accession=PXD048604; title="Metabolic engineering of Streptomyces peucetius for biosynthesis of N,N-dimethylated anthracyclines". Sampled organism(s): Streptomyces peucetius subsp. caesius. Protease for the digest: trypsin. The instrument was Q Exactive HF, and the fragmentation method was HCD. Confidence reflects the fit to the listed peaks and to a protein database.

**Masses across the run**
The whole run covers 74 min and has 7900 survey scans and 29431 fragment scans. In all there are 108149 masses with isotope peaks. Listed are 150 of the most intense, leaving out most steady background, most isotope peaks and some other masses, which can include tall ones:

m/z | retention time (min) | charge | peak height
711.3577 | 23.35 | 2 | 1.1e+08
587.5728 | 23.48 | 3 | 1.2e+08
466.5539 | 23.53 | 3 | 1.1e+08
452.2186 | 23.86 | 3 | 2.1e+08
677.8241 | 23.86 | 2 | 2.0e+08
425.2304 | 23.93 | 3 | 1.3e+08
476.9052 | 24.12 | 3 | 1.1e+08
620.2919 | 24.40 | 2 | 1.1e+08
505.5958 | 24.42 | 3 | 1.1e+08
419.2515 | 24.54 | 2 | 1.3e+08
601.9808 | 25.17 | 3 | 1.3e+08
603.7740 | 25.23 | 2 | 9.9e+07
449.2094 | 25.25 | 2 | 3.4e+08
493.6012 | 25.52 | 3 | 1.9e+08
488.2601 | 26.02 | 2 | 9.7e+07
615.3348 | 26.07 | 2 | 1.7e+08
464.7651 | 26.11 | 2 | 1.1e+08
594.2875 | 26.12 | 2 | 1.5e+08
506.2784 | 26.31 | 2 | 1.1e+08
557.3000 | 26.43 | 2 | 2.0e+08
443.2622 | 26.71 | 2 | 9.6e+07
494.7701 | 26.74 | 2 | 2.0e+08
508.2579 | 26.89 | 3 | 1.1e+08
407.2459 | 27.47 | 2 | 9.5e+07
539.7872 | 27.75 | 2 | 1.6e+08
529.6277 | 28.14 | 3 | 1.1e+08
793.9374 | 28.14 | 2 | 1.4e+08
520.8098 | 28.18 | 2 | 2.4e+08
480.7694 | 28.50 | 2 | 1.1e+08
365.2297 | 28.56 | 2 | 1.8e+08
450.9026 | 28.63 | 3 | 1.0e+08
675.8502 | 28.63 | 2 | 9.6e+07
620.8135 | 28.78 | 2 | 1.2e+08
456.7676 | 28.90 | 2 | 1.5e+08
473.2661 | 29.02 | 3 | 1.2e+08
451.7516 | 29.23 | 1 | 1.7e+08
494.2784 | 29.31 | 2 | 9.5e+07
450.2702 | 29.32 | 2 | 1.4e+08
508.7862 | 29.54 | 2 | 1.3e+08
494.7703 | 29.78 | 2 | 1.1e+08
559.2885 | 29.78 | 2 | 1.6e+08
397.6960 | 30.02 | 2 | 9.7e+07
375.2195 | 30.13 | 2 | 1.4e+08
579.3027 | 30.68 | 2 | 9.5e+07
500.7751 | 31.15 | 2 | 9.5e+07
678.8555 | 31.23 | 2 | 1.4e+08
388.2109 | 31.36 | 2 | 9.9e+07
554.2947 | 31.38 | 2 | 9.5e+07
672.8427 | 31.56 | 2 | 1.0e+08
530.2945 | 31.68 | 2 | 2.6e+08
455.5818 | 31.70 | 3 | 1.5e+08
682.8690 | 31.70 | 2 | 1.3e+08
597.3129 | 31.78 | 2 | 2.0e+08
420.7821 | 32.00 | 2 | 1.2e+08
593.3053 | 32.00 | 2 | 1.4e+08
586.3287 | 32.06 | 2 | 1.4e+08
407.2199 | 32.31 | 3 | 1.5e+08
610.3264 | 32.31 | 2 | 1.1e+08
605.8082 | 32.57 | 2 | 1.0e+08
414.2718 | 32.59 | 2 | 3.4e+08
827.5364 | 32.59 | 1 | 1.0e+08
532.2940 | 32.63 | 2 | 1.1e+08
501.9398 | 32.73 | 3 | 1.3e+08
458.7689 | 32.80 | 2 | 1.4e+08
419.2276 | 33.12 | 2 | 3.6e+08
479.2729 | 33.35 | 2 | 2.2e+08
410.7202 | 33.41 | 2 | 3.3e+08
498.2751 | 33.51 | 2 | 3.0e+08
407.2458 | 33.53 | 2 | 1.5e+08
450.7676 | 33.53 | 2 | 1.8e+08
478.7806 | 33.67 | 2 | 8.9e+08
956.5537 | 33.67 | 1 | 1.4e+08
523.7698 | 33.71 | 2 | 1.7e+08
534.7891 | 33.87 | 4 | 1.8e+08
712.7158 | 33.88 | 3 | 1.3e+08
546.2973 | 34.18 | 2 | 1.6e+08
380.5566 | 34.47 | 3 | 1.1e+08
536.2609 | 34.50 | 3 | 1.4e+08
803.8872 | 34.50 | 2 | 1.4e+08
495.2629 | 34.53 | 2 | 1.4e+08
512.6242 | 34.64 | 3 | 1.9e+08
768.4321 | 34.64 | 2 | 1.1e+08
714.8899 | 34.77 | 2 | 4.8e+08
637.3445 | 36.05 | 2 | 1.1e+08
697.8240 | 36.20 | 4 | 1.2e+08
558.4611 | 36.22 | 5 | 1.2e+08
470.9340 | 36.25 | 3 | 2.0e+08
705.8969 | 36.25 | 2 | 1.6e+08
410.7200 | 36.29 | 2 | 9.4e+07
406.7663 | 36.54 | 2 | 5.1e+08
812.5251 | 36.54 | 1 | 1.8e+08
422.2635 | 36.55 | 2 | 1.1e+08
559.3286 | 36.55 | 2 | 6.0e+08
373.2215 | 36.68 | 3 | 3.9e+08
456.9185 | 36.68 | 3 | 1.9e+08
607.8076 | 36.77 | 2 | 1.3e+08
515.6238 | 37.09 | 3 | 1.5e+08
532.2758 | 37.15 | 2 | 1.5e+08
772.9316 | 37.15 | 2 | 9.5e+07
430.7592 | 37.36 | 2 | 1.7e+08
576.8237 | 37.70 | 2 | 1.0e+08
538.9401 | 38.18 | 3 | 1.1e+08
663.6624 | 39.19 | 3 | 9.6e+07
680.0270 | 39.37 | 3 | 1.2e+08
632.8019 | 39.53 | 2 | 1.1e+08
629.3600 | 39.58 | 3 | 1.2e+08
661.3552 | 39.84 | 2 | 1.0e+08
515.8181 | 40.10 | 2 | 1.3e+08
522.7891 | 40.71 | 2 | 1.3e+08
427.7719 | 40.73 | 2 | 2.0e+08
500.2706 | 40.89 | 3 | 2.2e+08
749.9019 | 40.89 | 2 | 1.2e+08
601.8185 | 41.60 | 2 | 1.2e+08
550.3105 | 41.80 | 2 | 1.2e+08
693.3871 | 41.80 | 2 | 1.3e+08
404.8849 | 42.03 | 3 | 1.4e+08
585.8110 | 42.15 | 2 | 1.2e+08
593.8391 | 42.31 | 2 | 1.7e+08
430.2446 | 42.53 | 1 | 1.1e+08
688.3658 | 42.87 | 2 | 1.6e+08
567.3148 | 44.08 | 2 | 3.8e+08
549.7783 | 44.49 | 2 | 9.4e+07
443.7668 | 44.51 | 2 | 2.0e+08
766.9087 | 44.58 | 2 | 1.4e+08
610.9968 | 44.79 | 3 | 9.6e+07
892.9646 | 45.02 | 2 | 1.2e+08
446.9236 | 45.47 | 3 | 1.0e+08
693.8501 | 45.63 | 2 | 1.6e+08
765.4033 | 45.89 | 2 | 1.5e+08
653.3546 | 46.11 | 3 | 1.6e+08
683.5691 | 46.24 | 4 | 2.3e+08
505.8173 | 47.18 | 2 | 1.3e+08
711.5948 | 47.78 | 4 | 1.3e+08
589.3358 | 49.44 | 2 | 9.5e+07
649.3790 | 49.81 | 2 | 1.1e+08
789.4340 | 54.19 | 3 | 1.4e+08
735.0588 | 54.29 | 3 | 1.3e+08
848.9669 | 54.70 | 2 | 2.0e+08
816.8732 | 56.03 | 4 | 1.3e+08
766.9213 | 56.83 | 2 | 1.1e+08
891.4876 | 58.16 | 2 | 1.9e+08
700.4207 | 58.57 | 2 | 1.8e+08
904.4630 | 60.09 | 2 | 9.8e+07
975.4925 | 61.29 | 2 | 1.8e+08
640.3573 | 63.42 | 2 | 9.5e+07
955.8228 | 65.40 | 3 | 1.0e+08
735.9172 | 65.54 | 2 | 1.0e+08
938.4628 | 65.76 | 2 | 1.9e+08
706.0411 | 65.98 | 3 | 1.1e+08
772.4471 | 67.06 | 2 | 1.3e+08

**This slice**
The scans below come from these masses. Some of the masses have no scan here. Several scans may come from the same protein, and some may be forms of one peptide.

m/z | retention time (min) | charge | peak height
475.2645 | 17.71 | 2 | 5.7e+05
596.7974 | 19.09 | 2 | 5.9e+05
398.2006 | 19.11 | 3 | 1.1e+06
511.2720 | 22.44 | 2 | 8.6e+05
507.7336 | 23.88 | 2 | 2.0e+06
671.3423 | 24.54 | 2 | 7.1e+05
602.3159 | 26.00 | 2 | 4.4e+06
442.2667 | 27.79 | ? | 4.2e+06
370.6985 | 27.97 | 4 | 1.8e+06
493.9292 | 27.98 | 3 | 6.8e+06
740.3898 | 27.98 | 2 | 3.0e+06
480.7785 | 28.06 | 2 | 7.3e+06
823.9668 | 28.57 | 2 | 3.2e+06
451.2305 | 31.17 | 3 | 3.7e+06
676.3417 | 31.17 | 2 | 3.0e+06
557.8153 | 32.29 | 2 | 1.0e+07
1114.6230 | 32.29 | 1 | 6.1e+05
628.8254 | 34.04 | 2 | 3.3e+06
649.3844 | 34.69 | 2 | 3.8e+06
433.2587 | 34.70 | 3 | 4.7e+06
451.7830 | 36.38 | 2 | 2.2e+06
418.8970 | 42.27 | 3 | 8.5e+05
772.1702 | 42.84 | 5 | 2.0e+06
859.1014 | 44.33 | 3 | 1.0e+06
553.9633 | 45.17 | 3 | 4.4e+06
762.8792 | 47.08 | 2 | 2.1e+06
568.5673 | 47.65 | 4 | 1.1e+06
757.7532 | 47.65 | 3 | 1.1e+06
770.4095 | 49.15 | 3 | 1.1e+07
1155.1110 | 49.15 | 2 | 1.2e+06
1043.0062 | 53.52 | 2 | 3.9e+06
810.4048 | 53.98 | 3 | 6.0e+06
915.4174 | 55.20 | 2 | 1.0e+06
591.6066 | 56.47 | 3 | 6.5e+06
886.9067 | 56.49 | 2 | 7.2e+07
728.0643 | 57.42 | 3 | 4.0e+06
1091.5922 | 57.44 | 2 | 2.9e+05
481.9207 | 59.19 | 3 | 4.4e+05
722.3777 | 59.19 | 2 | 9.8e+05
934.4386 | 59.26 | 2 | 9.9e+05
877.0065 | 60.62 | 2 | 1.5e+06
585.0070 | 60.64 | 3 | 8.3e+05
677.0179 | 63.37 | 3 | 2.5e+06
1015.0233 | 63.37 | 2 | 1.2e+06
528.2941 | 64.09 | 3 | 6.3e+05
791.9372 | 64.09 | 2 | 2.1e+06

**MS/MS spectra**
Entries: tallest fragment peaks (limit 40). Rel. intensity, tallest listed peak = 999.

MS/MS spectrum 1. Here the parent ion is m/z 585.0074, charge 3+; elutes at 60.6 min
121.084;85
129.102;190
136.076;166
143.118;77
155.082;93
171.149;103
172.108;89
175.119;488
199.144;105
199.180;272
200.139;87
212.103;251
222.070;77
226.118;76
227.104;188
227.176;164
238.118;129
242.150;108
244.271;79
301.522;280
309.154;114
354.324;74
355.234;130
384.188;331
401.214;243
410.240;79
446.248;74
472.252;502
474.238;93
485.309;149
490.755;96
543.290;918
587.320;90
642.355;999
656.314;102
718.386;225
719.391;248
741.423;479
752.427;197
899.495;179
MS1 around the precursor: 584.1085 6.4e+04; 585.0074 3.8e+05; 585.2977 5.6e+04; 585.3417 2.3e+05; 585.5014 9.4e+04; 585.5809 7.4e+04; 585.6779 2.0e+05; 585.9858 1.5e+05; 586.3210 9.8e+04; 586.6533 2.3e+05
Peak identities:
* 175.119 = y1
* 401.214 = y3
* 472.252 = y4
* 543.290 = y5
* 642.355 = y6
* 741.423 = y7
* 227.176 = b2
* 355.234 = b3
* 752.427 = b8
* 899.495 = b9
* 384.188 = y3-NH3
* 199.180 = a2
* 155.082 = internal PG
* 171.149 = internal VV-CO
* 199.144 = internal VV
* 226.118 = internal APG
* 227.104 = internal PE
* 242.150 = internal LQ
* 410.240 = internal LQAP
* 474.238 = internal PGTAF
* 587.320 = internal PGTAFL
Ranking: {"LLQAPGTAFLVVAAPER": "confident, 99%"}
Protein: ArsA family ATPase (OGH68_20020, A0ABY6IC39)

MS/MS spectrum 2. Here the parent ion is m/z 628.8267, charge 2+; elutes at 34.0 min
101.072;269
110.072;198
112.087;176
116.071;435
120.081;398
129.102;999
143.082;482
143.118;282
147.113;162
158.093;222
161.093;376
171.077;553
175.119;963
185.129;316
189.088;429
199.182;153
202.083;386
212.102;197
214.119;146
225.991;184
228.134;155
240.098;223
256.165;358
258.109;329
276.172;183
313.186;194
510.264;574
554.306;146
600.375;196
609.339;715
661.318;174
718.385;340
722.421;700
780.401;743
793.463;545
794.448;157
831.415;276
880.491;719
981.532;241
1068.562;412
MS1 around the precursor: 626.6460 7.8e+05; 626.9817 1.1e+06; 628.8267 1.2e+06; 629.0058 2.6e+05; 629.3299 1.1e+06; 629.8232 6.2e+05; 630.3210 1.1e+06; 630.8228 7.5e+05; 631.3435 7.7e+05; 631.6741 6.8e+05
Peak identities:
* 175.119 = y1
* 510.264 = y4
* 609.339 = y5
* 722.421 = y6
* 793.463 = y7
* 880.491 = y8
* 981.532 = y9
* 1068.562 = y10
* 189.088 = b2
* 158.093 = y1-NH3
* 171.077 = b2-H2O
* 258.109 = b3-H2O
* 161.093 = a2
* 185.129 = internal AL
* 112.087 = R-NH3 immonium
Ranking: {"STSTSALVTAYR": "confident, 99%"}

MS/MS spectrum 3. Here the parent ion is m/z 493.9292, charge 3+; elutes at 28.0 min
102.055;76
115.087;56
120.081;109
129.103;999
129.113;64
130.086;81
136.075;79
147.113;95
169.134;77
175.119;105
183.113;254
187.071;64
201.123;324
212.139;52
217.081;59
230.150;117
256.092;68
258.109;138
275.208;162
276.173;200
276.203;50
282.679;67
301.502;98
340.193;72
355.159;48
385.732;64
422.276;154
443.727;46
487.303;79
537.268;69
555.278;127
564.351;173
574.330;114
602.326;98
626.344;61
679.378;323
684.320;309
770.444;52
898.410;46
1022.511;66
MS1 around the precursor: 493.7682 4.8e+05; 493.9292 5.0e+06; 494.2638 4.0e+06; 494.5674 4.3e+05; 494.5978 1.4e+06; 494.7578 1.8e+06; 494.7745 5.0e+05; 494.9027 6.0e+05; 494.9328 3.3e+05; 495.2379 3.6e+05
Peak identities:
* 147.113 = y1
* 275.208 = y2
* 422.276 = y3
* 564.351 = y5
* 282.679 = y5(2+)
* 679.378 = y6
* 340.193 = y6(2+)
* 1022.511 = y9
* 129.103 = y1-H2O
* 130.086 = y1-NH3
* 555.278 = b5-H2O
* 684.320 = b6-H2O
* 898.410 = b8-H2O
* 102.055 = a1
* 201.123 = a2
* 187.071 = internal N[Deamidated]A
* 212.139 = internal TK-H2O
* 230.150 = internal TK
* 258.109 = internal N[Deamidated]AA
* 276.173 = internal FK
* 120.081 = F immonium
Ranking: {"EVTKDEVN[Deamidated]AAFKK": "confident, 99%"}
Protein: Type I glyceraldehyde-3-phosphate dehydrogenase (gap, A0ABY6I3E6)

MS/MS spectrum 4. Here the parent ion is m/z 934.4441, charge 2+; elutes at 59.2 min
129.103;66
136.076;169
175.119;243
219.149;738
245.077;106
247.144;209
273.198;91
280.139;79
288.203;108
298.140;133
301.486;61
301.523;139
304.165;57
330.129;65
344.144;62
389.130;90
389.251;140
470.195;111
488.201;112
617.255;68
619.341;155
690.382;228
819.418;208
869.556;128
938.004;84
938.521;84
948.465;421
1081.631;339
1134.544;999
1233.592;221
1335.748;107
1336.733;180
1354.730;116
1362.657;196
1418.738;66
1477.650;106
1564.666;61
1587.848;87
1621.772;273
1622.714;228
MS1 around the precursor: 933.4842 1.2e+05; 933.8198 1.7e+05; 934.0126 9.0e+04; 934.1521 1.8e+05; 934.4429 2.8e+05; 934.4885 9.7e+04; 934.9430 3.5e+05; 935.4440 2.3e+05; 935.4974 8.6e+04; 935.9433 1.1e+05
Peak identities:
* 175.119 = y1
* 288.203 = y2
* 389.251 = y3
* 619.341 = y5
* 690.382 = y6
* 819.418 = y7
* 948.465 = y8
* 1134.544 = y9
* 1362.657 = y11
* 247.144 = b2
* 304.165 = b3
* 617.255 = b6-H2O
* 219.149 = a2
* 245.077 = internal DE
* 330.129 = internal EEA
* 344.144 = internal DEV
* 389.130 = internal GSDE
Ranking: {"FVGSDEVWEEATETLR": "confident, 99%"}

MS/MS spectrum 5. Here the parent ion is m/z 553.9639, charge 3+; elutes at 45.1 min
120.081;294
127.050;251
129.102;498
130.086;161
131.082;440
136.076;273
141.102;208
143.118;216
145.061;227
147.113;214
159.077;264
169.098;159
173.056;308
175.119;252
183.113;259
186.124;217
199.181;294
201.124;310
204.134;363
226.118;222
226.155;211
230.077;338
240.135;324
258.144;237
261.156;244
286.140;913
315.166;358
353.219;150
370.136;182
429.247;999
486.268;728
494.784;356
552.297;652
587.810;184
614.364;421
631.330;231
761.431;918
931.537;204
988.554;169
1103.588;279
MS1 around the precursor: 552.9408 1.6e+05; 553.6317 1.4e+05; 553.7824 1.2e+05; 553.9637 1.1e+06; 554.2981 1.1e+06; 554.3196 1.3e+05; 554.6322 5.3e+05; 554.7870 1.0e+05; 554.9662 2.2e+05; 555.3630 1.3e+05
Peak identities: no ion series assigned
Ranking: not identified

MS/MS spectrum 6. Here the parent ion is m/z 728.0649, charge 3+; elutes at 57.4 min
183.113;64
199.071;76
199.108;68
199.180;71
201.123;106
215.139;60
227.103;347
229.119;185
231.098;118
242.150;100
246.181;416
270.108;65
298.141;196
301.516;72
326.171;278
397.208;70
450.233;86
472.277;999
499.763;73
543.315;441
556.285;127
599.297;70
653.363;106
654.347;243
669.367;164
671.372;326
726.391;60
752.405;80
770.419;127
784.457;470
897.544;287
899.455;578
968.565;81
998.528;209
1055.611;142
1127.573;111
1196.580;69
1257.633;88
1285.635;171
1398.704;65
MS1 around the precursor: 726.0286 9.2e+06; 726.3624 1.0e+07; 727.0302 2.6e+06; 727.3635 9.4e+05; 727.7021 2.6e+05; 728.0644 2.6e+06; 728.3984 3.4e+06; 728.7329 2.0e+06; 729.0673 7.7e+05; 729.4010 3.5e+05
Peak identities:
* 246.181 = y2
* 472.277 = y4
* 543.315 = y5
* 671.372 = y6
* 784.457 = y7
* 897.544 = y8
* 1055.611 = y10
* 556.285 = b5
* 669.367 = b6
* 770.419 = b7
* 899.455 = b8
* 450.233 = b8(2+)
* 998.528 = b9
* 499.763 = b9(2+)
* 1127.573 = b10
* 1285.635 = b12
* 653.363 = y6-H2O
* 654.347 = y6-NH3
* 752.405 = b7-H2O
* 1196.580 = b11-H2O
* 599.297 = b11-NH3(2+)
* 199.108 = internal PE-CO
* 201.123 = internal VE-CO
* 215.139 = internal LT
* 227.103 = internal PE
* 229.119 = internal VE
* 231.098 = internal TE
* 242.150 = internal LQ
* 298.141 = internal APE
* 326.171 = internal PEV
* 397.208 = internal APEV
Ranking: {"GNRVELTEVESALLQAPEVK": "confident, 99%"}

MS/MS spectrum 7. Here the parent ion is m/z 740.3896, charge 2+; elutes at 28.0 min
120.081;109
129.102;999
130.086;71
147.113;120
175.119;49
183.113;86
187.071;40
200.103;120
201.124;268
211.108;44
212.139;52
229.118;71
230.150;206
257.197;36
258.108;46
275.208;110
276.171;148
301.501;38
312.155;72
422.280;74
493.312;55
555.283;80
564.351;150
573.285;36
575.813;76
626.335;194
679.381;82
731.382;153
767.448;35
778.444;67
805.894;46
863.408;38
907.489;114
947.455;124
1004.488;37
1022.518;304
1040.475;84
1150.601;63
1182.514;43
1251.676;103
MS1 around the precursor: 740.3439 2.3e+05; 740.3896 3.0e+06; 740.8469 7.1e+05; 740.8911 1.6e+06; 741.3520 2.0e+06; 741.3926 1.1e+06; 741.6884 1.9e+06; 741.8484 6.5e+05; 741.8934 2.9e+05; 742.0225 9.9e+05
The same neutral mass as scan 3, in a different charge state and at about the same time. Recurring here: scan 3's y1, y2, y3, y5, y6 and y9.
Peak identities:
* 147.113 = y1
* 275.208 = y2
* 422.280 = y3
* 493.312 = y4
* 564.351 = y5
* 679.381 = y6
* 778.444 = y7
* 907.489 = y8
* 1022.518 = y9
* 1150.601 = y10
* 575.813 = y10(2+)
* 1251.676 = y11
* 626.335 = y11(2+)
* 229.118 = b2
* 573.285 = b5
* 129.102 = y1-H2O
* 130.086 = y1-NH3
* 257.197 = y2-H2O
* 1004.488 = y9-H2O
* 211.108 = b2-H2O
* 312.155 = b3-H2O
* 555.283 = b5-H2O
* 1040.475 = b10-H2O
* 201.124 = a2
* 731.382 = precursor-H2O(2+)
* 187.071 = internal N[Deamidated]A
* 212.139 = internal TK-H2O
* 230.150 = internal TK
* 258.108 = internal N[Deamidated]AA
* 276.171 = internal FK
* 120.081 = F immonium
Ranking: {"EVTKDEVN[Deamidated]AAFKK": "confident, 99%"}
Protein: Type I glyceraldehyde-3-phosphate dehydrogenase (gap, A0ABY6I3E6)

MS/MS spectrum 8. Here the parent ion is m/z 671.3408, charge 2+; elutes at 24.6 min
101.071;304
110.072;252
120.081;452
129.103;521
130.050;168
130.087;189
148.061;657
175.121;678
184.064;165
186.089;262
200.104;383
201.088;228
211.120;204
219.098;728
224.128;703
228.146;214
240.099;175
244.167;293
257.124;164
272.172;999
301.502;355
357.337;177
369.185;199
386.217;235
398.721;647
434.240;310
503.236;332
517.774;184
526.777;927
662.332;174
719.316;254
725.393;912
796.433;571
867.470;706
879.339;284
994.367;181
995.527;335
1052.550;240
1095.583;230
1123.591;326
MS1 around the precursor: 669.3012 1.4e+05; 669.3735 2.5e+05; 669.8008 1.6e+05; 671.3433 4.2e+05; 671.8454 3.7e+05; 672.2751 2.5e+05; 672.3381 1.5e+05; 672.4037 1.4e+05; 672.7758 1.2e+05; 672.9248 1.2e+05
Peak identities:
* 148.061 = y1
* 219.098 = y2
* 228.146 = b2
* 725.393 = b7
* 796.433 = b8
* 398.721 = b8(2+)
* 867.470 = b9
* 434.240 = b9(2+)
* 995.527 = b10
* 1052.550 = b11
* 526.777 = b11(2+)
* 1123.591 = b12
* 130.050 = y1-H2O
* 201.088 = y2-H2O
* 211.120 = b2-NH3
* 517.774 = b11-H2O(2+)
* 662.332 = precursor-H2O(2+)
* 186.089 = internal QG
* 200.104 = internal AQ
* 257.124 = internal AQG
* 101.071 = Q immonium
Ranking: {"ARPLTADAAQGAAE": "confident, 99%"}

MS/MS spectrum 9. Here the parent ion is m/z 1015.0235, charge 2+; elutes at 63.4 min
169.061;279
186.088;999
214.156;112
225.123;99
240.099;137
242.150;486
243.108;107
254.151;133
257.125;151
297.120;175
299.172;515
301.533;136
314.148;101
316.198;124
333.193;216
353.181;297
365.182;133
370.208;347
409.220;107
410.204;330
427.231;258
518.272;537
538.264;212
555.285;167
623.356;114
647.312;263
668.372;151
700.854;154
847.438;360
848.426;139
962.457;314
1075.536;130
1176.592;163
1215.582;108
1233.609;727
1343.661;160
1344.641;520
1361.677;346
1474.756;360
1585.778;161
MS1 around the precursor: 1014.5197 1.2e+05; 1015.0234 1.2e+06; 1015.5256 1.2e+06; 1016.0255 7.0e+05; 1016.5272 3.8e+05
Peak identities:
* 333.193 = y2
* 518.272 = y4
* 647.312 = y5
* 847.438 = y7
* 962.457 = y8
* 1075.536 = y9
* 1176.592 = y10
* 1233.609 = y11
* 1361.677 = y12
* 1474.756 = y13
* 186.088 = b2
* 299.172 = b3
* 427.231 = b4
* 555.285 = b5
* 668.372 = b6
* 1343.661 = y12-H2O
* 1344.641 = y12-NH3
* 1585.778 = y14-NH3
* 169.061 = b2-NH3
* 409.220 = b4-H2O
* 410.204 = b4-NH3
* 214.156 = internal QL-CO
* 242.150 = internal QL
* 257.125 = internal QQ
* 370.208 = internal QLQ
Ranking: {"GQLQQIQGTIDSLEGQWK": "confident, 99%"}
Protein: WXG100 family type VII secretion target (OGH68_27070, A0ABY6ICM5)

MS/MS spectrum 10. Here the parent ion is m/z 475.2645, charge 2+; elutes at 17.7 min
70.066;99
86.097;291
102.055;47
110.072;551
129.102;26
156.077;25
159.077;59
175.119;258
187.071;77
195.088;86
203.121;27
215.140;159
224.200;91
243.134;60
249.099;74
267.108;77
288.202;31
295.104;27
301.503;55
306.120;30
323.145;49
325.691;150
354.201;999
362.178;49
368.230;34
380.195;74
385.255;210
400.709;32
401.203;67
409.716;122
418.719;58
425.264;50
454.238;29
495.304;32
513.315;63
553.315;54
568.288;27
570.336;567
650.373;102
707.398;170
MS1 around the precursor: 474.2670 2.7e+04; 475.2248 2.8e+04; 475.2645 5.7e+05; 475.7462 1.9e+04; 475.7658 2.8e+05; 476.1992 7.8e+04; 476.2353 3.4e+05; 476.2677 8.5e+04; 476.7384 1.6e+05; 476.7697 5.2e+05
Peak identities:
* 175.119 = y1
* 288.202 = y2
* 385.255 = y3
* 513.315 = y4
* 570.336 = y5
* 707.398 = y6
* 354.201 = y6(2+)
* 418.719 = y7(2+)
* 243.134 = b2
* 380.195 = b3
* 368.230 = y3-NH3
* 495.304 = y4-H2O
* 553.315 = y5-NH3
* 409.716 = y7-H2O(2+)
* 362.178 = b3-H2O
* 215.140 = a2
* 195.088 = internal HG
* 249.099 = internal EH-H2O
* 267.108 = internal EH
* 323.145 = internal HGQ
* 70.066 = P immonium
* 86.097 = L/I immonium
* 102.055 = E immonium
* 110.072 = H immonium
Ranking: {"LEHGQPIR": "confident, 99%"}
Protein: 2-oxoacid:ferredoxin oxidoreductase subunit beta (OGH68_21400, A0ABY6I9R9)

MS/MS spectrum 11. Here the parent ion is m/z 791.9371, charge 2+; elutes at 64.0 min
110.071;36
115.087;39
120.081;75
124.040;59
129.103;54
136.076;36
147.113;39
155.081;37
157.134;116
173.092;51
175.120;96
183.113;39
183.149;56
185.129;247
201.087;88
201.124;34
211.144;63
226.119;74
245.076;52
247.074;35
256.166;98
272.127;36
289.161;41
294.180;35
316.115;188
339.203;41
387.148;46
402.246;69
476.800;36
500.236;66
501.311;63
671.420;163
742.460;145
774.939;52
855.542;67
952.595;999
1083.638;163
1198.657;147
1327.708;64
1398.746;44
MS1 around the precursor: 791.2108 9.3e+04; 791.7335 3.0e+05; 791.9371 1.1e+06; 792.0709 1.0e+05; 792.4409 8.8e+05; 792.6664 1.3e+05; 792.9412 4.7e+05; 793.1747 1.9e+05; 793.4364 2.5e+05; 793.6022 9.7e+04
Peak identities:
* 175.120 = y1
* 289.161 = y2
* 402.246 = y3
* 501.311 = y4
* 671.420 = y6
* 742.460 = y7
* 855.542 = y8
* 952.595 = y9
* 476.800 = y9(2+)
* 1083.638 = y10
* 1198.657 = y11
* 1327.708 = y12
* 1398.746 = y13
* 185.129 = b2
* 256.166 = b3
* 500.236 = b5
* 157.134 = a2
* 173.092 = internal AE-CO
* 183.149 = internal PL-CO
* 201.087 = internal AE
* 211.144 = internal PL
* 245.076 = internal ED
* 247.074 = internal DM
* 316.115 = internal AED
* 339.203 = internal PLAG
Ranking: {"LAAEDMPLAGLVLNR": "confident, 99%"}
Protein: ArsA family ATPase (OGH68_20020, A0ABY6IC39)

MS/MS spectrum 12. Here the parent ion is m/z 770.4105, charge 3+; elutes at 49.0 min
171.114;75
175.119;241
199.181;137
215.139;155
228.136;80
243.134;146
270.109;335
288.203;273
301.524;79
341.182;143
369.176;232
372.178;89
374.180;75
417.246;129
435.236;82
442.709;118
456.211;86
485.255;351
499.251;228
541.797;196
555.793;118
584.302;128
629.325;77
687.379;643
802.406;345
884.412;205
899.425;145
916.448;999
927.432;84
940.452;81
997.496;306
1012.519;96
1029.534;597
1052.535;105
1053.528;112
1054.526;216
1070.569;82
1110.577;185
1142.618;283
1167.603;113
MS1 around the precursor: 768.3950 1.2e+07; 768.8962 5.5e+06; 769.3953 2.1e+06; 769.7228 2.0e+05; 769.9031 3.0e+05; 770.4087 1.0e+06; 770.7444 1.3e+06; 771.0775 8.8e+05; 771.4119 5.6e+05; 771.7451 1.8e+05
Peak identities:
* 175.119 = y1
* 288.203 = y2
* 417.246 = y3
* 687.379 = y6
* 802.406 = y7
* 916.448 = y8
* 1029.534 = y9
* 1142.618 = y10
* 171.114 = b2
* 1054.526 = b11
* 1167.603 = b12
* 584.302 = b12(2+)
* 899.425 = y8-NH3
* 215.139 = internal EL-CO
* 228.136 = internal IN
* 243.134 = internal EL
* 270.109 = internal PGD
* 369.176 = internal PGDV
* 456.211 = internal PGDVS
Ranking: {"GLPGDVSKGDQILINDGNVELR": "fairly confident, 90%"}

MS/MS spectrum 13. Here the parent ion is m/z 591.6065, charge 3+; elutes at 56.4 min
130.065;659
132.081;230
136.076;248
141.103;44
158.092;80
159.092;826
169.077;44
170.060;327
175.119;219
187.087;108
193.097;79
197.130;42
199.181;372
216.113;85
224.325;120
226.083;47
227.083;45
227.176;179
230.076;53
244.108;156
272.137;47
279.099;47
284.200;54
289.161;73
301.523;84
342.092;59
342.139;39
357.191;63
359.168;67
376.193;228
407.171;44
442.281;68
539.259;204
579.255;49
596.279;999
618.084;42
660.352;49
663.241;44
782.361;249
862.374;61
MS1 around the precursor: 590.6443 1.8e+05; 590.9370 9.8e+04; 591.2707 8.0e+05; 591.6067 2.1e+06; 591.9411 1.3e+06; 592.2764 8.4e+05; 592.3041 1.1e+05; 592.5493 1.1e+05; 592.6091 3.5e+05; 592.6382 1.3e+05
Peak identities:
* 175.119 = y1
* 289.161 = y2
* 376.193 = y3
* 539.259 = y4
* 596.279 = y5
* 782.361 = y6
* 227.176 = b2
* 284.200 = b3
* 158.092 = y1-NH3
* 272.137 = y2-NH3
* 359.168 = y3-NH3
* 579.255 = y5-NH3
* 199.181 = a2
* 216.113 = internal GW-CO
* 230.076 = internal DN
* 244.108 = internal GW
* 279.099 = internal YD
* 357.191 = internal LGW
* 407.171 = internal GWY
* 136.076 = Y immonium
* 159.092 = W immonium
Ranking: {"ILGWYDNEWGYSNR": "confident, 99%"}
Protein: Type I glyceraldehyde-3-phosphate dehydrogenase (gap, A0ABY6I3E6)

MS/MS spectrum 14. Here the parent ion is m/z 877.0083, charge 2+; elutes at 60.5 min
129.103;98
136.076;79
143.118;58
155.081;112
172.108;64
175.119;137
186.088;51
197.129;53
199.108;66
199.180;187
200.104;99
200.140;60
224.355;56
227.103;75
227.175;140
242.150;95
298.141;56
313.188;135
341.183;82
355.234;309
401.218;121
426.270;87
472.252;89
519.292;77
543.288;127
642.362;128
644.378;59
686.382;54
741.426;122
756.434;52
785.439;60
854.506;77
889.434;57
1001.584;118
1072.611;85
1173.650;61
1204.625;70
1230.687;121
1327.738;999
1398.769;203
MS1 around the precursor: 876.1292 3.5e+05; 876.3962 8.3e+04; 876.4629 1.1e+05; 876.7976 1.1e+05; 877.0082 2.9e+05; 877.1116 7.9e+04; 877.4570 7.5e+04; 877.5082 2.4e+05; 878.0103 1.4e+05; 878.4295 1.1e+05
The same neutral mass as scan 1, in a different charge state and at about the same time. Recurring here: that scan's b2, b3, y1, y3, y4, y5, y6 and y7.
Peak identities:
* 175.119 = y1
* 401.218 = y3
* 472.252 = y4
* 543.288 = y5
* 642.362 = y6
* 741.426 = y7
* 854.506 = y8
* 1001.584 = y9
* 1072.611 = y10
* 1173.650 = y11
* 1230.687 = y12
* 1327.738 = y13
* 1398.769 = y14
* 227.175 = b2
* 355.234 = b3
* 426.270 = b4
* 199.180 = a2
* 155.081 = internal PG
* 172.108 = internal QA-CO
* 199.108 = internal PE-CO
* 200.104 = internal QA
* 227.103 = internal PE
* 242.150 = internal LQ
* 298.141 = internal APE
* 313.188 = internal LQA
Ranking: {"LLQAPGTAFLVVAAPER": "confident, 99%"}
Protein: ArsA family ATPase (OGH68_20020, A0ABY6IC39)

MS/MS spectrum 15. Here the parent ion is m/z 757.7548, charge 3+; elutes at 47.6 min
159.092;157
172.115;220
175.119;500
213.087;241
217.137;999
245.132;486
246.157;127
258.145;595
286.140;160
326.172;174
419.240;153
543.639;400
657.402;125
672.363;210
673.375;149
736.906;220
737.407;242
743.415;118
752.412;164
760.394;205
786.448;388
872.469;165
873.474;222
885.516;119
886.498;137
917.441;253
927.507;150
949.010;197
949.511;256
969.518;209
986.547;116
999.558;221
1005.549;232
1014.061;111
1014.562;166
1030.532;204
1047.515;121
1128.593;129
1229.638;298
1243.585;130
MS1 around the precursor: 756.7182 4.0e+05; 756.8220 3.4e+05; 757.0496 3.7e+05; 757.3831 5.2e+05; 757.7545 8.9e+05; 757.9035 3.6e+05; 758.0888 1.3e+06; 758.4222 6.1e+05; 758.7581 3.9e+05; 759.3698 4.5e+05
Peak identities:
* 175.119 = y1
* 419.240 = y3
* 736.906 = y14(2+)
* 872.469 = y16(2+)
* 1014.061 = y19(2+)
* 245.132 = b2
* 672.363 = y6-NH3
* 886.498 = y8-NH3
* 949.010 = y18-NH3(2+)
* 1005.549 = y19-NH3(2+)
* 217.137 = a2
* 286.140 = internal GLD
* 737.407 = y14(2+) isotope
* 949.511 = y18-NH3(2+) isotope
* 1014.562 = y19(2+) isotope
Ranking: {"MILGLDRPTSGQVTIGGRPFR": "fairly confident, 90%"}

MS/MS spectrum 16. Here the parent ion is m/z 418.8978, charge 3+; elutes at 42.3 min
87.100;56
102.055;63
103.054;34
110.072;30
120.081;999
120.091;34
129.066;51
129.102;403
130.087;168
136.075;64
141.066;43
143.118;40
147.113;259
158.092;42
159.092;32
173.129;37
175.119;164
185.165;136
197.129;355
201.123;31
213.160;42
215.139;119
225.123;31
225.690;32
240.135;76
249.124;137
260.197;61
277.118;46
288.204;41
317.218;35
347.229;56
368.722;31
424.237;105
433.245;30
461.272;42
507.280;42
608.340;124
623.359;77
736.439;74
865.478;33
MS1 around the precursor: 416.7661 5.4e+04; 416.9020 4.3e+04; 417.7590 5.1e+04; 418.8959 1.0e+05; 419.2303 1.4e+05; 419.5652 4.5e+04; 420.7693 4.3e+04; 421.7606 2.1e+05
Peak identities:
* 147.113 = y1
* 260.197 = y2
* 347.229 = y3
* 461.272 = y4
* 608.340 = y5
* 736.439 = y6
* 368.722 = y6(2+)
* 865.478 = y7
* 433.245 = y7(2+)
* 129.102 = y1-H2O
* 130.087 = y1-NH3
* 424.237 = y7-H2O(2+)
* 225.123 = b2-H2O
* 102.055 = a1
* 215.139 = a2
* 173.129 = internal SL-CO
* 201.123 = internal SL
* 249.124 = internal FE-CO
* 277.118 = internal FE
* 120.081 = F immonium
Ranking: {"ELFEKFNSLK": "confident, 99%"}
Protein: WXG100 family type VII secretion target (OGH68_27070, A0ABY6ICM5)

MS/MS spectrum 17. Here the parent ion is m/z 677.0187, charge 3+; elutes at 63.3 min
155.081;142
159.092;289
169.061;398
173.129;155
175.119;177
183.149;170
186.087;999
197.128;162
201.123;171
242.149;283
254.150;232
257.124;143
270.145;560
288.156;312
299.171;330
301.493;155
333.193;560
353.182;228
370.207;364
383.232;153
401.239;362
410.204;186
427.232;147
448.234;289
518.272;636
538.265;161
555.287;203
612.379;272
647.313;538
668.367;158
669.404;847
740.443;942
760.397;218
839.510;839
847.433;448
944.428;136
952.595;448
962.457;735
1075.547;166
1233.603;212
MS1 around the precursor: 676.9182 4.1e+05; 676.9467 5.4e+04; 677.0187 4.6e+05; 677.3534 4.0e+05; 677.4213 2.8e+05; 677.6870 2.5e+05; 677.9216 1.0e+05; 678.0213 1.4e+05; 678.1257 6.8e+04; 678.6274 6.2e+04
The same neutral mass as scan 9, at another charge and at about the same time. Shared peaks include that scan's b6, y2, y4, y5, y7, y8, y9 and y11.
Peak identities:
* 333.193 = y2
* 518.272 = y4
* 647.313 = y5
* 760.397 = y6
* 847.433 = y7
* 962.457 = y8
* 1075.547 = y9
* 538.265 = y9(2+)
* 1233.603 = y11
* 186.087 = b2
* 299.171 = b3
* 427.232 = b4
* 555.287 = b5
* 668.367 = b6
* 169.061 = b2-NH3
* 410.204 = b4-NH3
* 173.129 = internal SL-CO
* 201.123 = internal SL
* 242.149 = internal QL
* 257.124 = internal QQ
* 370.207 = internal QLQ
* 159.092 = W immonium
Ranking: {"GQLQQIQGTIDSLEGQWK": "confident, 99%"}
Protein: WXG100 family type VII secretion target (OGH68_27070, A0ABY6ICM5)
Further peaks fit a co-eluting peptide: SSLLLVAGPLGIGR, 2+, precursor 676.92. Ions: y1 175.119, b3 288.156, b4 401.239, y6 612.379, y7 669.404, y8 740.443, y9 839.510, y10 952.595

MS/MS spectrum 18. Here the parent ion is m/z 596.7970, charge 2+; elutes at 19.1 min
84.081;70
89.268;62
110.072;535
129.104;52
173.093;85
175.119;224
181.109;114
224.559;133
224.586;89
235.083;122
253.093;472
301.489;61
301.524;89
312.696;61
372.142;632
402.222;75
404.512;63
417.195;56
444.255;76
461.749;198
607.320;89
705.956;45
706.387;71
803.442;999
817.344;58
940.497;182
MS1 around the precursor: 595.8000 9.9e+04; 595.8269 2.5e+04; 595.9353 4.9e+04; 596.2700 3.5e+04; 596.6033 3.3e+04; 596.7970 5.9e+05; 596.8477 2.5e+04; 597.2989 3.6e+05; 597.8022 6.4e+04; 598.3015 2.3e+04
Peak identities:
* 175.119 = y1
* 444.255 = y4
* 607.320 = y5
* 706.387 = y6
* 803.442 = y7
* 402.222 = y7(2+)
* 940.497 = y8
* 253.093 = b2
* 461.749 = y8-H2O(2+)
* 235.083 = b2-H2O
* 372.142 = b3-H2O
* 173.093 = internal TA
* 110.072 = H immonium
Ranking: {"HDHPVYPTAR": "confident, 99%"}

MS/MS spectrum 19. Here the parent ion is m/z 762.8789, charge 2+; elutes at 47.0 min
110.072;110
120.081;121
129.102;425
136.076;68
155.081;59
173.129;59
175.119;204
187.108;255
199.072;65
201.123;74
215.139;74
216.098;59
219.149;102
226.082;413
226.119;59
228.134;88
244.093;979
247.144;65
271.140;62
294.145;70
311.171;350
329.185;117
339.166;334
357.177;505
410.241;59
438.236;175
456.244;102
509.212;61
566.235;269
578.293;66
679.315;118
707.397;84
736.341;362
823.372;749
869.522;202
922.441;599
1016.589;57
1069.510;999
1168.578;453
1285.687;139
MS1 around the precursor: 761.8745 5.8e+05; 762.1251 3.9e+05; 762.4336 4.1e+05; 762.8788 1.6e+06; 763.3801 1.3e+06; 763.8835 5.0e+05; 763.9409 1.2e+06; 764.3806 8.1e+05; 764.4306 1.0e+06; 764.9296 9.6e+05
Peak identities:
* 175.119 = y1
* 509.212 = y4
* 566.235 = y5
* 679.315 = y6
* 736.341 = y7
* 823.372 = y8
* 922.441 = y9
* 1069.510 = y10
* 1168.578 = y11
* 244.093 = b2
* 357.177 = b3
* 456.244 = b4
* 226.082 = b2-H2O
* 339.166 = b3-H2O
* 438.236 = b4-H2O
* 216.098 = a2
* 329.185 = a3
* 187.108 = internal VS
* 219.149 = internal VF-CO
* 228.134 = internal NI
* 247.144 = internal VF
* 120.081 = F immonium
Ranking: {"ENIVFVSGIGC[Carbamidomethyl]SSR": "confident, 99%"}
Protein: 2-oxoacid:ferredoxin oxidoreductase subunit beta (OGH68_21400, A0ABY6I9R9)

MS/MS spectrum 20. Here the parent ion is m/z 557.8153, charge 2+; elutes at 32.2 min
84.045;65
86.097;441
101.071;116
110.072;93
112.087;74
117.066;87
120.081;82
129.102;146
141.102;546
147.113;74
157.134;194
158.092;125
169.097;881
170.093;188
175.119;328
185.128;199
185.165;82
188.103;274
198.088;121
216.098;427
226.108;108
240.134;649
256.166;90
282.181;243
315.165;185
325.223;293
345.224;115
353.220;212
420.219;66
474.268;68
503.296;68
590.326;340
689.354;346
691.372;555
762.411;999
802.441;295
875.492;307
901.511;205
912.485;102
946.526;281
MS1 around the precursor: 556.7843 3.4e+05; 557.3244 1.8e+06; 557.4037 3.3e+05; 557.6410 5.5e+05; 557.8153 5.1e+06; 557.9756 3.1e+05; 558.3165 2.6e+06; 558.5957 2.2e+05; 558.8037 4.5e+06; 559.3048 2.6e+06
Peak identities:
* 175.119 = y1
* 420.219 = y4
* 590.326 = y6
* 691.372 = y7
* 762.411 = y8
* 875.492 = y9
* 946.526 = y10
* 169.097 = b2
* 240.134 = b3
* 353.220 = b4
* 158.092 = y1-NH3
* 141.102 = a2
* 325.223 = a4
* 157.134 = internal AI-CO
* 185.128 = internal AI
* 256.166 = internal AIA
* 282.181 = internal PAI
* 86.097 = L/I immonium
* 112.087 = R-NH3 immonium
Ranking: {"APAIATGLASSR": "confident, 99%"}
Protein: 2-oxoacid:ferredoxin oxidoreductase subunit beta (OGH68_21400, A0ABY6I9R9)

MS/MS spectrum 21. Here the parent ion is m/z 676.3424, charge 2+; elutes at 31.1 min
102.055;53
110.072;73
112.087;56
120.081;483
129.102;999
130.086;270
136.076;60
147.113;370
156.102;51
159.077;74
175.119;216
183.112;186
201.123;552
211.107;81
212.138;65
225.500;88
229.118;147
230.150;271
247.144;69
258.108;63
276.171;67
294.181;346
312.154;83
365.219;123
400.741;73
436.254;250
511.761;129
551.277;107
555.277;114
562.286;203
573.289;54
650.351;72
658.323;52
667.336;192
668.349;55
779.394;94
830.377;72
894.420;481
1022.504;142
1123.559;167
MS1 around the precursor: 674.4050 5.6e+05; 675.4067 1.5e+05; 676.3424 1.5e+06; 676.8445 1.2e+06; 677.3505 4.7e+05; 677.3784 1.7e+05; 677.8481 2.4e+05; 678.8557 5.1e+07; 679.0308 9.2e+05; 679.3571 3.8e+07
Relative to scan 7, the neutral mass is about 128.09 Da lighter. Shared peaks include that scan's b2, b5 and y1. Moved by the same mass: that scan's y3 to 294.181 (y2 here), y4 to 365.219 (y3 here), y5 to 436.254 (y4 here), y6 to 551.277 (y5 here), y7 to 650.351 (y6 here).
Peak identities:
* 147.113 = y1
* 294.181 = y2
* 365.219 = y3
* 436.254 = y4
* 551.277 = y5
* 650.351 = y6
* 779.394 = y7
* 894.420 = y8
* 1022.504 = y9
* 511.761 = y9(2+)
* 1123.559 = y10
* 562.286 = y10(2+)
* 229.118 = b2
* 573.289 = b5
* 129.102 = y1-H2O
* 130.086 = y1-NH3
* 276.171 = y2-H2O
* 211.107 = b2-H2O
* 312.154 = b3-H2O
* 555.277 = b5-H2O
* 102.055 = a1
* 201.123 = a2
* 667.336 = precursor-H2O(2+)
* 212.138 = internal TK-H2O
* 230.150 = internal TK
* 258.108 = internal N[Deamidated]AA
* 120.081 = F immonium
Ranking: {"EVTKDEVN[Deamidated]AAFK": "confident, 99%"}
Protein: Type I glyceraldehyde-3-phosphate dehydrogenase (gap, A0ABY6I3E6)

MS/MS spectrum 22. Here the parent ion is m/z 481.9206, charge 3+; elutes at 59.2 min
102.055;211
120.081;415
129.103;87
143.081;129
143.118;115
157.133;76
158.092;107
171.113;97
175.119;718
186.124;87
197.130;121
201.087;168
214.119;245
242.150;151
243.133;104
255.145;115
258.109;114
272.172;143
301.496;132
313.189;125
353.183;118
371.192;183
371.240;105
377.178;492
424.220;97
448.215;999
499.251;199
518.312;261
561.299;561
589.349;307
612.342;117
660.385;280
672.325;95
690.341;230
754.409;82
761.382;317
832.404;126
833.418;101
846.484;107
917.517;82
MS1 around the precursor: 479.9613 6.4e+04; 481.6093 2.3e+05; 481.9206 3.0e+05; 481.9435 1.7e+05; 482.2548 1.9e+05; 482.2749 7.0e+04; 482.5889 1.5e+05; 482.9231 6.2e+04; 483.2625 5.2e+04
Peak identities:
* 175.119 = y1
* 377.178 = y3
* 448.215 = y4
* 561.299 = y5
* 690.341 = y6
* 761.382 = y7
* 242.150 = b3
* 371.192 = b4
* 499.251 = b5
* 754.409 = b8
* 158.092 = y1-NH3
* 672.325 = y6-H2O
* 353.183 = b4-H2O
* 143.081 = internal AA
* 143.118 = internal GL-CO
* 171.113 = internal GL
* 201.087 = internal AE
* 243.133 = internal LE
* 258.109 = internal EQ
* 102.055 = E immonium
Ranking: {"AGLEQIAAELASDR": "confident, 99%"}
Further peaks fit a co-eluting peptide: GGVVNVASVAAFVPR, 3+, precursor 481.61. Ions: b3 214.119, y2 272.172, b4 313.189, y3 371.240, y4 518.312, y5 589.349, y6 660.385, y8 846.484, y9 917.517

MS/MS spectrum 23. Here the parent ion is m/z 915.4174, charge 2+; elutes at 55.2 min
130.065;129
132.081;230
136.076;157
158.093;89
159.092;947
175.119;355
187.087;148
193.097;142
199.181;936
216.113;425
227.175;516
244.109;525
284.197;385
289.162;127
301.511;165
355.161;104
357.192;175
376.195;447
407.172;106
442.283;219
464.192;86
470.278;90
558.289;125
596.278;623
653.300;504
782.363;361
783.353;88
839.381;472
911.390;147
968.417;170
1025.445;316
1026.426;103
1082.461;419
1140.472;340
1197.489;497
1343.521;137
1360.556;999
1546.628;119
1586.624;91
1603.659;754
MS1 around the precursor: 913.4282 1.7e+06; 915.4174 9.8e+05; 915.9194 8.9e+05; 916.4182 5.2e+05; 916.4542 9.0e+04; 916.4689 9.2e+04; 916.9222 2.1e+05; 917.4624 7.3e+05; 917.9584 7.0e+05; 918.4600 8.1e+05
Peak identities:
* 175.119 = y1
* 289.162 = y2
* 376.195 = y3
* 596.278 = y5
* 782.363 = y6
* 968.417 = y7
* 1082.461 = y8
* 1197.489 = y9
* 1360.556 = y10
* 1546.628 = y11
* 1603.659 = y12
* 227.175 = b2
* 284.197 = b3
* 470.278 = b4
* 158.093 = y1-NH3
* 1343.521 = y10-NH3
* 1586.624 = y12-NH3
* 199.181 = a2
* 442.283 = a4
* 216.113 = internal GW-CO
* 244.109 = internal GW
* 357.192 = internal LGW
* 407.172 = internal GWY
* 136.076 = Y immonium
* 159.092 = W immonium
Ranking: {"ILGWYDNE[Carbamidomethyl]WGYSNR": "tentative, 45%", "ILGWYD[Carbamidomethyl]NEWGYSNR": "doubtful, 10%"}
These differ only in where the modification sits.
Protein: Type I glyceraldehyde-3-phosphate dehydrogenase (gap, A0ABY6I3E6), if the peptide is right

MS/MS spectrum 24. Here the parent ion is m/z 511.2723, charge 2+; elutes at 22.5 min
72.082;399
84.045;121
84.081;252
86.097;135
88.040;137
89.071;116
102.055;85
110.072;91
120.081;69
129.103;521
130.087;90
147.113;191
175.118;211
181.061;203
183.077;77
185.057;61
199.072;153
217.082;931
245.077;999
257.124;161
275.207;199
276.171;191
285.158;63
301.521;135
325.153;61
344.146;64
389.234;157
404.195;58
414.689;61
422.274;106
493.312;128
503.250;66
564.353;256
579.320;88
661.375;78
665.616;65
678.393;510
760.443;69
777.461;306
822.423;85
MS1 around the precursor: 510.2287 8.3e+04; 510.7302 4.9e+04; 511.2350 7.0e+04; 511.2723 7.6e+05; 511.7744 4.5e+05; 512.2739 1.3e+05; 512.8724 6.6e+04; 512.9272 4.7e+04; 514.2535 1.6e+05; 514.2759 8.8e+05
Against scan 7, the neutral mass is about 458.23 Da lighter. Shared peaks include scan 7's y1, y2, y3, y4 and y5.
Peak identities:
* 147.113 = y1
* 275.207 = y2
* 422.274 = y3
* 493.312 = y4
* 564.353 = y5
* 678.393 = y6
* 777.461 = y7
* 389.234 = y7(2+)
* 245.077 = b2
* 344.146 = b3
* 129.103 = y1-H2O
* 130.087 = y1-NH3
* 760.443 = y7-NH3
* 88.040 = a1
* 217.082 = a2
* 257.124 = internal NAA
* 276.171 = internal FK
* 285.158 = internal VNA
* 404.195 = internal NAAF
* 72.082 = V immonium
* 84.045 = E-H2O immonium
* 84.081 = K-NH3 immonium
* 102.055 = E immonium
* 120.081 = F immonium
Ranking: {"DEVNAAFKK": "confident, 99%"}
Protein: Type I glyceraldehyde-3-phosphate dehydrogenase (gap, A0ABY6I3E6)

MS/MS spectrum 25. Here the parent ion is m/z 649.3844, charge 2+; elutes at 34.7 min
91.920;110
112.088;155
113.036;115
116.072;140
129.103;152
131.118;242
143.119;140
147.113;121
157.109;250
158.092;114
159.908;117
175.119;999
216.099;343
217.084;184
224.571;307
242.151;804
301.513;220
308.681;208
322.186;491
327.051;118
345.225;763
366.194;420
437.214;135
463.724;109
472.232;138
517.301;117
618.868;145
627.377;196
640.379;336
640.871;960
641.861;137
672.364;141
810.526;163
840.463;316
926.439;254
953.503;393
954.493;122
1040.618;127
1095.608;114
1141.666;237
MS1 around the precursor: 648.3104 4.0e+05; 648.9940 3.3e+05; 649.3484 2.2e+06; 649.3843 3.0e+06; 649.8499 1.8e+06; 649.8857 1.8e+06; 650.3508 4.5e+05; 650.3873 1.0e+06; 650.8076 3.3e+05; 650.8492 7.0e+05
Peak identities:
* 175.119 = y1
* 345.225 = y3
* 810.526 = y8
* 1040.618 = y10
* 1141.666 = y11
* 840.463 = b8
* 157.109 = y1-H2O
* 158.092 = y1-NH3
* 640.379 = precursor-H2O(2+)
* 640.871 = precursor-NH3(2+)
* 112.088 = R-NH3 immonium
Ranking: {"RTTELAPALVAR": "confident, 99%"}

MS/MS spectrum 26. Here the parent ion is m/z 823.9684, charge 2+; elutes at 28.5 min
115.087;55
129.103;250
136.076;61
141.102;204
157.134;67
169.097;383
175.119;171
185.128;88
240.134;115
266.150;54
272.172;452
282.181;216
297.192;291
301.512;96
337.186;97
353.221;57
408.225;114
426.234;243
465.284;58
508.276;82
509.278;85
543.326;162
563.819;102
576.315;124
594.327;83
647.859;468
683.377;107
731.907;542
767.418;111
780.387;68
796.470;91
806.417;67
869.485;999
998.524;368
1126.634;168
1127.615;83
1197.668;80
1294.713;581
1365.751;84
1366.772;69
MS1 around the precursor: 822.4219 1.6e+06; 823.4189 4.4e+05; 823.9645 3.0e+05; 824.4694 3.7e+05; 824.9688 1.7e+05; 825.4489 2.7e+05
Peak identities:
* 175.119 = y1
* 543.326 = y5
* 869.485 = y8
* 998.524 = y9
* 1126.634 = y10
* 563.819 = y10(2+)
* 1197.668 = y11
* 1294.713 = y12
* 647.859 = y12(2+)
* 1365.751 = y13
* 683.377 = y13(2+)
* 731.907 = y14(2+)
* 767.418 = y15(2+)
* 185.128 = b2
* 282.181 = b3
* 353.221 = b4
* 426.234 = y8-H2O(2+)
* 157.134 = a2
* 141.102 = internal AP-CO
* 169.097 = internal AP
* 240.134 = internal APA
* 266.150 = internal PAP
* 297.192 = internal PAK
* 337.186 = internal APAP
* 465.284 = internal PAPAK
* 594.327 = internal PAPAKE
Ranking: {"LAPAPAKEPTQPLTGR": "confident, 99%"}

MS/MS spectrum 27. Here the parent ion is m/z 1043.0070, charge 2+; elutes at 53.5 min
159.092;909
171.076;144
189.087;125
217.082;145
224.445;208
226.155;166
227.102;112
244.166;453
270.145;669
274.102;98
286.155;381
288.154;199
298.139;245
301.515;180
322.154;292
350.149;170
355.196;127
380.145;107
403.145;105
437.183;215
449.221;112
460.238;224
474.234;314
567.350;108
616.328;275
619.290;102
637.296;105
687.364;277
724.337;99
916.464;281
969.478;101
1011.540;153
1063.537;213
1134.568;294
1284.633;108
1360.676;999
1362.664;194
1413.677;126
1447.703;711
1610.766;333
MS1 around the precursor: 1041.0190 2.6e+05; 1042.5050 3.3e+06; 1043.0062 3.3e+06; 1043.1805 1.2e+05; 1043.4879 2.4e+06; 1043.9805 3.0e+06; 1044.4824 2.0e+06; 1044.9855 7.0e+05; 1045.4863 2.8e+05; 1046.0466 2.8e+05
Peak identities:
* 244.166 = y2
* 460.238 = y4
* 616.328 = y6
* 687.364 = y7
* 916.464 = y9
* 1063.537 = y10
* 1134.568 = y11
* 1360.676 = y13
* 1447.703 = y14
* 1610.766 = y15
* 189.087 = b2
* 288.154 = b3
* 474.234 = b4
* 637.296 = b5
* 226.155 = y2-H2O
* 355.196 = y3-H2O
* 171.076 = b2-H2O
* 270.145 = b3-H2O
* 619.290 = b5-H2O
* 217.082 = internal SE
* 227.102 = internal PE
* 286.155 = internal VW
* 298.139 = internal PEA
* 322.154 = internal WY-CO
* 350.149 = internal WY
* 437.183 = internal WYS
* 159.092 = W immonium
Ranking: {"STVWYSPEAFTQAGVSEPK at M+1": "confident, 99%"}

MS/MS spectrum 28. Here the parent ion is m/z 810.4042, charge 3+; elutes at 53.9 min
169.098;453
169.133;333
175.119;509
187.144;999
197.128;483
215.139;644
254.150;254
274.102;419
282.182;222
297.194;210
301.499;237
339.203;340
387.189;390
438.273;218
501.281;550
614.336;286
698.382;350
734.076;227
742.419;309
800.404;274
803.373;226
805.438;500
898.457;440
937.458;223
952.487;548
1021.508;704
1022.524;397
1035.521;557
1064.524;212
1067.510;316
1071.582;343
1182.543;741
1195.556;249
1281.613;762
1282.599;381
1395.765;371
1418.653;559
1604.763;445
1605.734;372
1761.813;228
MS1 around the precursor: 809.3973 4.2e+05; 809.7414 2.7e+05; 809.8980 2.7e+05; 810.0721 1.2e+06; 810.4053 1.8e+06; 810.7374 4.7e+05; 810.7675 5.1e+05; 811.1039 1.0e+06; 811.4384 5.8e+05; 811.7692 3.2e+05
Peak identities:
* 175.119 = y1
* 952.487 = y9
* 1067.510 = y10
* 1182.543 = y11
* 1281.613 = y12
* 1418.653 = y13
* 1604.763 = y14
* 937.458 = y17(2+)
* 1021.508 = y19(2+)
* 215.139 = b2
* 387.189 = b4
* 197.128 = b2-H2O
* 254.150 = b3-H2O
* 187.144 = a2
* 169.098 = internal PA
* 274.102 = internal TGD
* 282.182 = internal PAL
* 339.203 = internal PALG
* 438.273 = internal PALGV
Ranking: {"LTGDPALGVWHVDDFGSQSTVAR at M+1": "fairly confident, 90%"}

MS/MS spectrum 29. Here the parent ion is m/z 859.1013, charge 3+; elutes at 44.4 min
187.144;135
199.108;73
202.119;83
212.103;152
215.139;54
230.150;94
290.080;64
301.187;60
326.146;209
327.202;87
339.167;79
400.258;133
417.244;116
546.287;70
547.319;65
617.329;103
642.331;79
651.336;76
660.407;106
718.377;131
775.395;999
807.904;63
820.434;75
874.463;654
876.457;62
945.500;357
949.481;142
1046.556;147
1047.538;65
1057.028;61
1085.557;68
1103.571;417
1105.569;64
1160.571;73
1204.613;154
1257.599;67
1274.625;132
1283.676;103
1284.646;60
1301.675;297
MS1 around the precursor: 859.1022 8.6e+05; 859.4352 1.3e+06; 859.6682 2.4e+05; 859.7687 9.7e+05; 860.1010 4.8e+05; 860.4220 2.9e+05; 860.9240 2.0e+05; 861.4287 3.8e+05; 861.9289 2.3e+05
Peak identities:
* 417.244 = y3
* 546.287 = y4
* 617.329 = y5
* 718.377 = y6
* 775.395 = y7
* 874.463 = y8
* 945.500 = y9
* 1046.556 = y10
* 1103.571 = y11
* 1204.613 = y12
* 1301.675 = y13
* 651.336 = y13(2+)
* 230.150 = b2
* 301.187 = b3
* 400.258 = b4
* 547.319 = b5
* 660.407 = b6
* 820.434 = b7
* 949.481 = b8
* 1160.571 = b10
* 1274.625 = b11
* 1085.557 = y11-H2O
* 1283.676 = y13-H2O
* 1284.646 = y13-NH3
* 642.331 = y13-H2O(2+)
* 1257.599 = b11-NH3
* 199.108 = internal PT
* 212.103 = internal PN
* 290.080 = internal C[Carbamidomethyl]E
* 326.146 = internal PNN
Ranking: {"TKAVFLC[Carbamidomethyl]EPNNPTGTAVGTAELER": "confident, 99%"}

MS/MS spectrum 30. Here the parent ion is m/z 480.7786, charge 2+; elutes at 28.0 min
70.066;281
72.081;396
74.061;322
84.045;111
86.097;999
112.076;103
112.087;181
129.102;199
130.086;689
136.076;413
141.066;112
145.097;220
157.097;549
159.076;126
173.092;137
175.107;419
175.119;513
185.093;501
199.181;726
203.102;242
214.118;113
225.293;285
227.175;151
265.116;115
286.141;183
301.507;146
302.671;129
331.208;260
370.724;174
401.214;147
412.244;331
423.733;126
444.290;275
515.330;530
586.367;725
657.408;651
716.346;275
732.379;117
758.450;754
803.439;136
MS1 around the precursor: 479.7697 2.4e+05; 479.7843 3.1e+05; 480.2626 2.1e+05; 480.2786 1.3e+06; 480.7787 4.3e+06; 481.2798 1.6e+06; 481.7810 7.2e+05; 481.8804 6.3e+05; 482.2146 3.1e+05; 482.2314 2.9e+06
Peak identities:
* 175.119 = y1
* 331.208 = y3
* 444.290 = y4
* 515.330 = y5
* 586.367 = y6
* 657.408 = y7
* 758.450 = y8
* 203.102 = b2
* 370.724 = y8-H2O(2+)
* 185.093 = b2-H2O
* 286.141 = b3-H2O
* 74.061 = a1
* 175.107 = a2
* 129.102 = internal GV-CO
* 145.097 = internal TA-CO
* 157.097 = internal GV
* 173.092 = internal TA
* 214.118 = internal AAA
* 72.081 = V immonium
* 86.097 = L/I immonium
* 112.087 = R-NH3 immonium
Ranking: {"TTTAAALGVR": "confident, 99%"}
Protein: ArsA family ATPase (OGH68_20020, A0ABY6IC39)

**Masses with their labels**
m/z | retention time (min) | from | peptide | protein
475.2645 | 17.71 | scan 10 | LEHGQPIR | 2-oxoacid:ferredoxin oxidoreductase subunit beta (A0ABY6I9R9)
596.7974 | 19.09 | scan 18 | HDHPVYPTAR | -
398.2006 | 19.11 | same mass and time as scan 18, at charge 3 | HDHPVYPTAR | -
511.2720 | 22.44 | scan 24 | DEVNAAFKK | gap
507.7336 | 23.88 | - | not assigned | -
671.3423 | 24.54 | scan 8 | ARPLTADAAQGAAE | -
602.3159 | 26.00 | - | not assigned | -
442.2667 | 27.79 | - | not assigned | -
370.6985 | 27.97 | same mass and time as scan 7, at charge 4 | EVTKDEVN[Deamidated]AAFKK | gap
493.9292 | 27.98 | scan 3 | EVTKDEVN[Deamidated]AAFKK | gap
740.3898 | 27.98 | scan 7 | EVTKDEVN[Deamidated]AAFKK | gap
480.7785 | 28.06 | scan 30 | TTTAAALGVR | ArsA family ATPase (A0ABY6IC39)
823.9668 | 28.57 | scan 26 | LAPAPAKEPTQPLTGR | -
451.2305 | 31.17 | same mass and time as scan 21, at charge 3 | EVTKDEVN[Deamidated]AAFK | gap
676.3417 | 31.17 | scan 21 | EVTKDEVN[Deamidated]AAFK | gap
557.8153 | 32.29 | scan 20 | APAIATGLASSR | 2-oxoacid:ferredoxin oxidoreductase subunit beta (A0ABY6I9R9)
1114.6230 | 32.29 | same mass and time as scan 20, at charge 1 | APAIATGLASSR | 2-oxoacid:ferredoxin oxidoreductase subunit beta (A0ABY6I9R9)
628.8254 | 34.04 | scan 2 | STSTSALVTAYR | -
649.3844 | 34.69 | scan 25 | RTTELAPALVAR | -
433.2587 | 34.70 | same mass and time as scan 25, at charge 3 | RTTELAPALVAR | -
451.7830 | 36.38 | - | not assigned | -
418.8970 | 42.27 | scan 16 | ELFEKFNSLK | WXG100 family type VII secretion target (A0ABY6ICM5)
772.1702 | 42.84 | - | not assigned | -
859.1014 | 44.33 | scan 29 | TKAVFLC[Carbamidomethyl]EPNNPTGTAVGTAELER | -
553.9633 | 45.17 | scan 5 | not assigned | -
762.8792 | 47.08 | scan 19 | ENIVFVSGIGC[Carbamidomethyl]SSR | 2-oxoacid:ferredoxin oxidoreductase subunit beta (A0ABY6I9R9)
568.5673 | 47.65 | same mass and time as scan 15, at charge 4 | MILGLDRPTSGQVTIGGRPFR | -
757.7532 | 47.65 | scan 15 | MILGLDRPTSGQVTIGGRPFR | -
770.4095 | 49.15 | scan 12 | GLPGDVSKGDQILINDGNVELR | -
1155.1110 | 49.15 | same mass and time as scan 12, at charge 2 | GLPGDVSKGDQILINDGNVELR | -
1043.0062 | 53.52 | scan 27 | STVWYSPEAFTQAGVSEPK at M+1 | -
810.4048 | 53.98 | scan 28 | LTGDPALGVWHVDDFGSQSTVAR at M+1 | -
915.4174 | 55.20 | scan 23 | ILGWYDNE[Carbamidomethyl]WGYSNR (only a guess) | gap, if the peptide is right
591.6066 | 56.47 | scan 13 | ILGWYDNEWGYSNR | gap
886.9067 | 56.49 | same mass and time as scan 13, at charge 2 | ILGWYDNEWGYSNR | gap
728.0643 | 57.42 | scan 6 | GNRVELTEVESALLQAPEVK | -
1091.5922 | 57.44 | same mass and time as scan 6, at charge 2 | GNRVELTEVESALLQAPEVK | -
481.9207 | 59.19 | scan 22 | AGLEQIAAELASDR | -
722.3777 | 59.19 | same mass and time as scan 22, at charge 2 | AGLEQIAAELASDR | -
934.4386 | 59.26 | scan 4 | FVGSDEVWEEATETLR | -
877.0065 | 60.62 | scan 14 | LLQAPGTAFLVVAAPER | ArsA family ATPase (A0ABY6IC39)
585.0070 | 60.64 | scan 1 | LLQAPGTAFLVVAAPER | ArsA family ATPase (A0ABY6IC39)
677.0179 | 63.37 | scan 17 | GQLQQIQGTIDSLEGQWK | WXG100 family type VII secretion target (A0ABY6ICM5)
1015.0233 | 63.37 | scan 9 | GQLQQIQGTIDSLEGQWK | WXG100 family type VII secretion target (A0ABY6ICM5)
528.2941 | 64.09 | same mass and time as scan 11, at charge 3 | LAAEDMPLAGLVLNR | ArsA family ATPase (A0ABY6IC39)
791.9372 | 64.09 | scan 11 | LAAEDMPLAGLVLNR | ArsA family ATPase (A0ABY6IC39)

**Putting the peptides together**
- Scans 1, 11, 14 and 30: 3 peptides of ArsA family ATPase (OGH68_20020, A0ABY6IC39). These scans cover residues 34-43, 262-278 and 291-305 of its 472 residues.
- Scans 3, 7, 13, 21 and 24: 4 peptides of Type I glyceraldehyde-3-phosphate dehydrogenase (gap, A0ABY6I3E6). These scans cover residues 252-264 and 311-324 of its 336 residues. Scan 23 may belong here too.
- Scans 9, 16 and 17: 2 peptides of WXG100 family type VII secretion target (OGH68_27070, A0ABY6ICM5). These scans cover residues 18-45 of its 115 residues.
- Scans 10, 19 and 20: 3 peptides of 2-oxoacid:ferredoxin oxidoreductase subunit beta (OGH68_21400, A0ABY6I9R9). These scans cover residues 53-66, 83-94 and 236-243 of its 349 residues.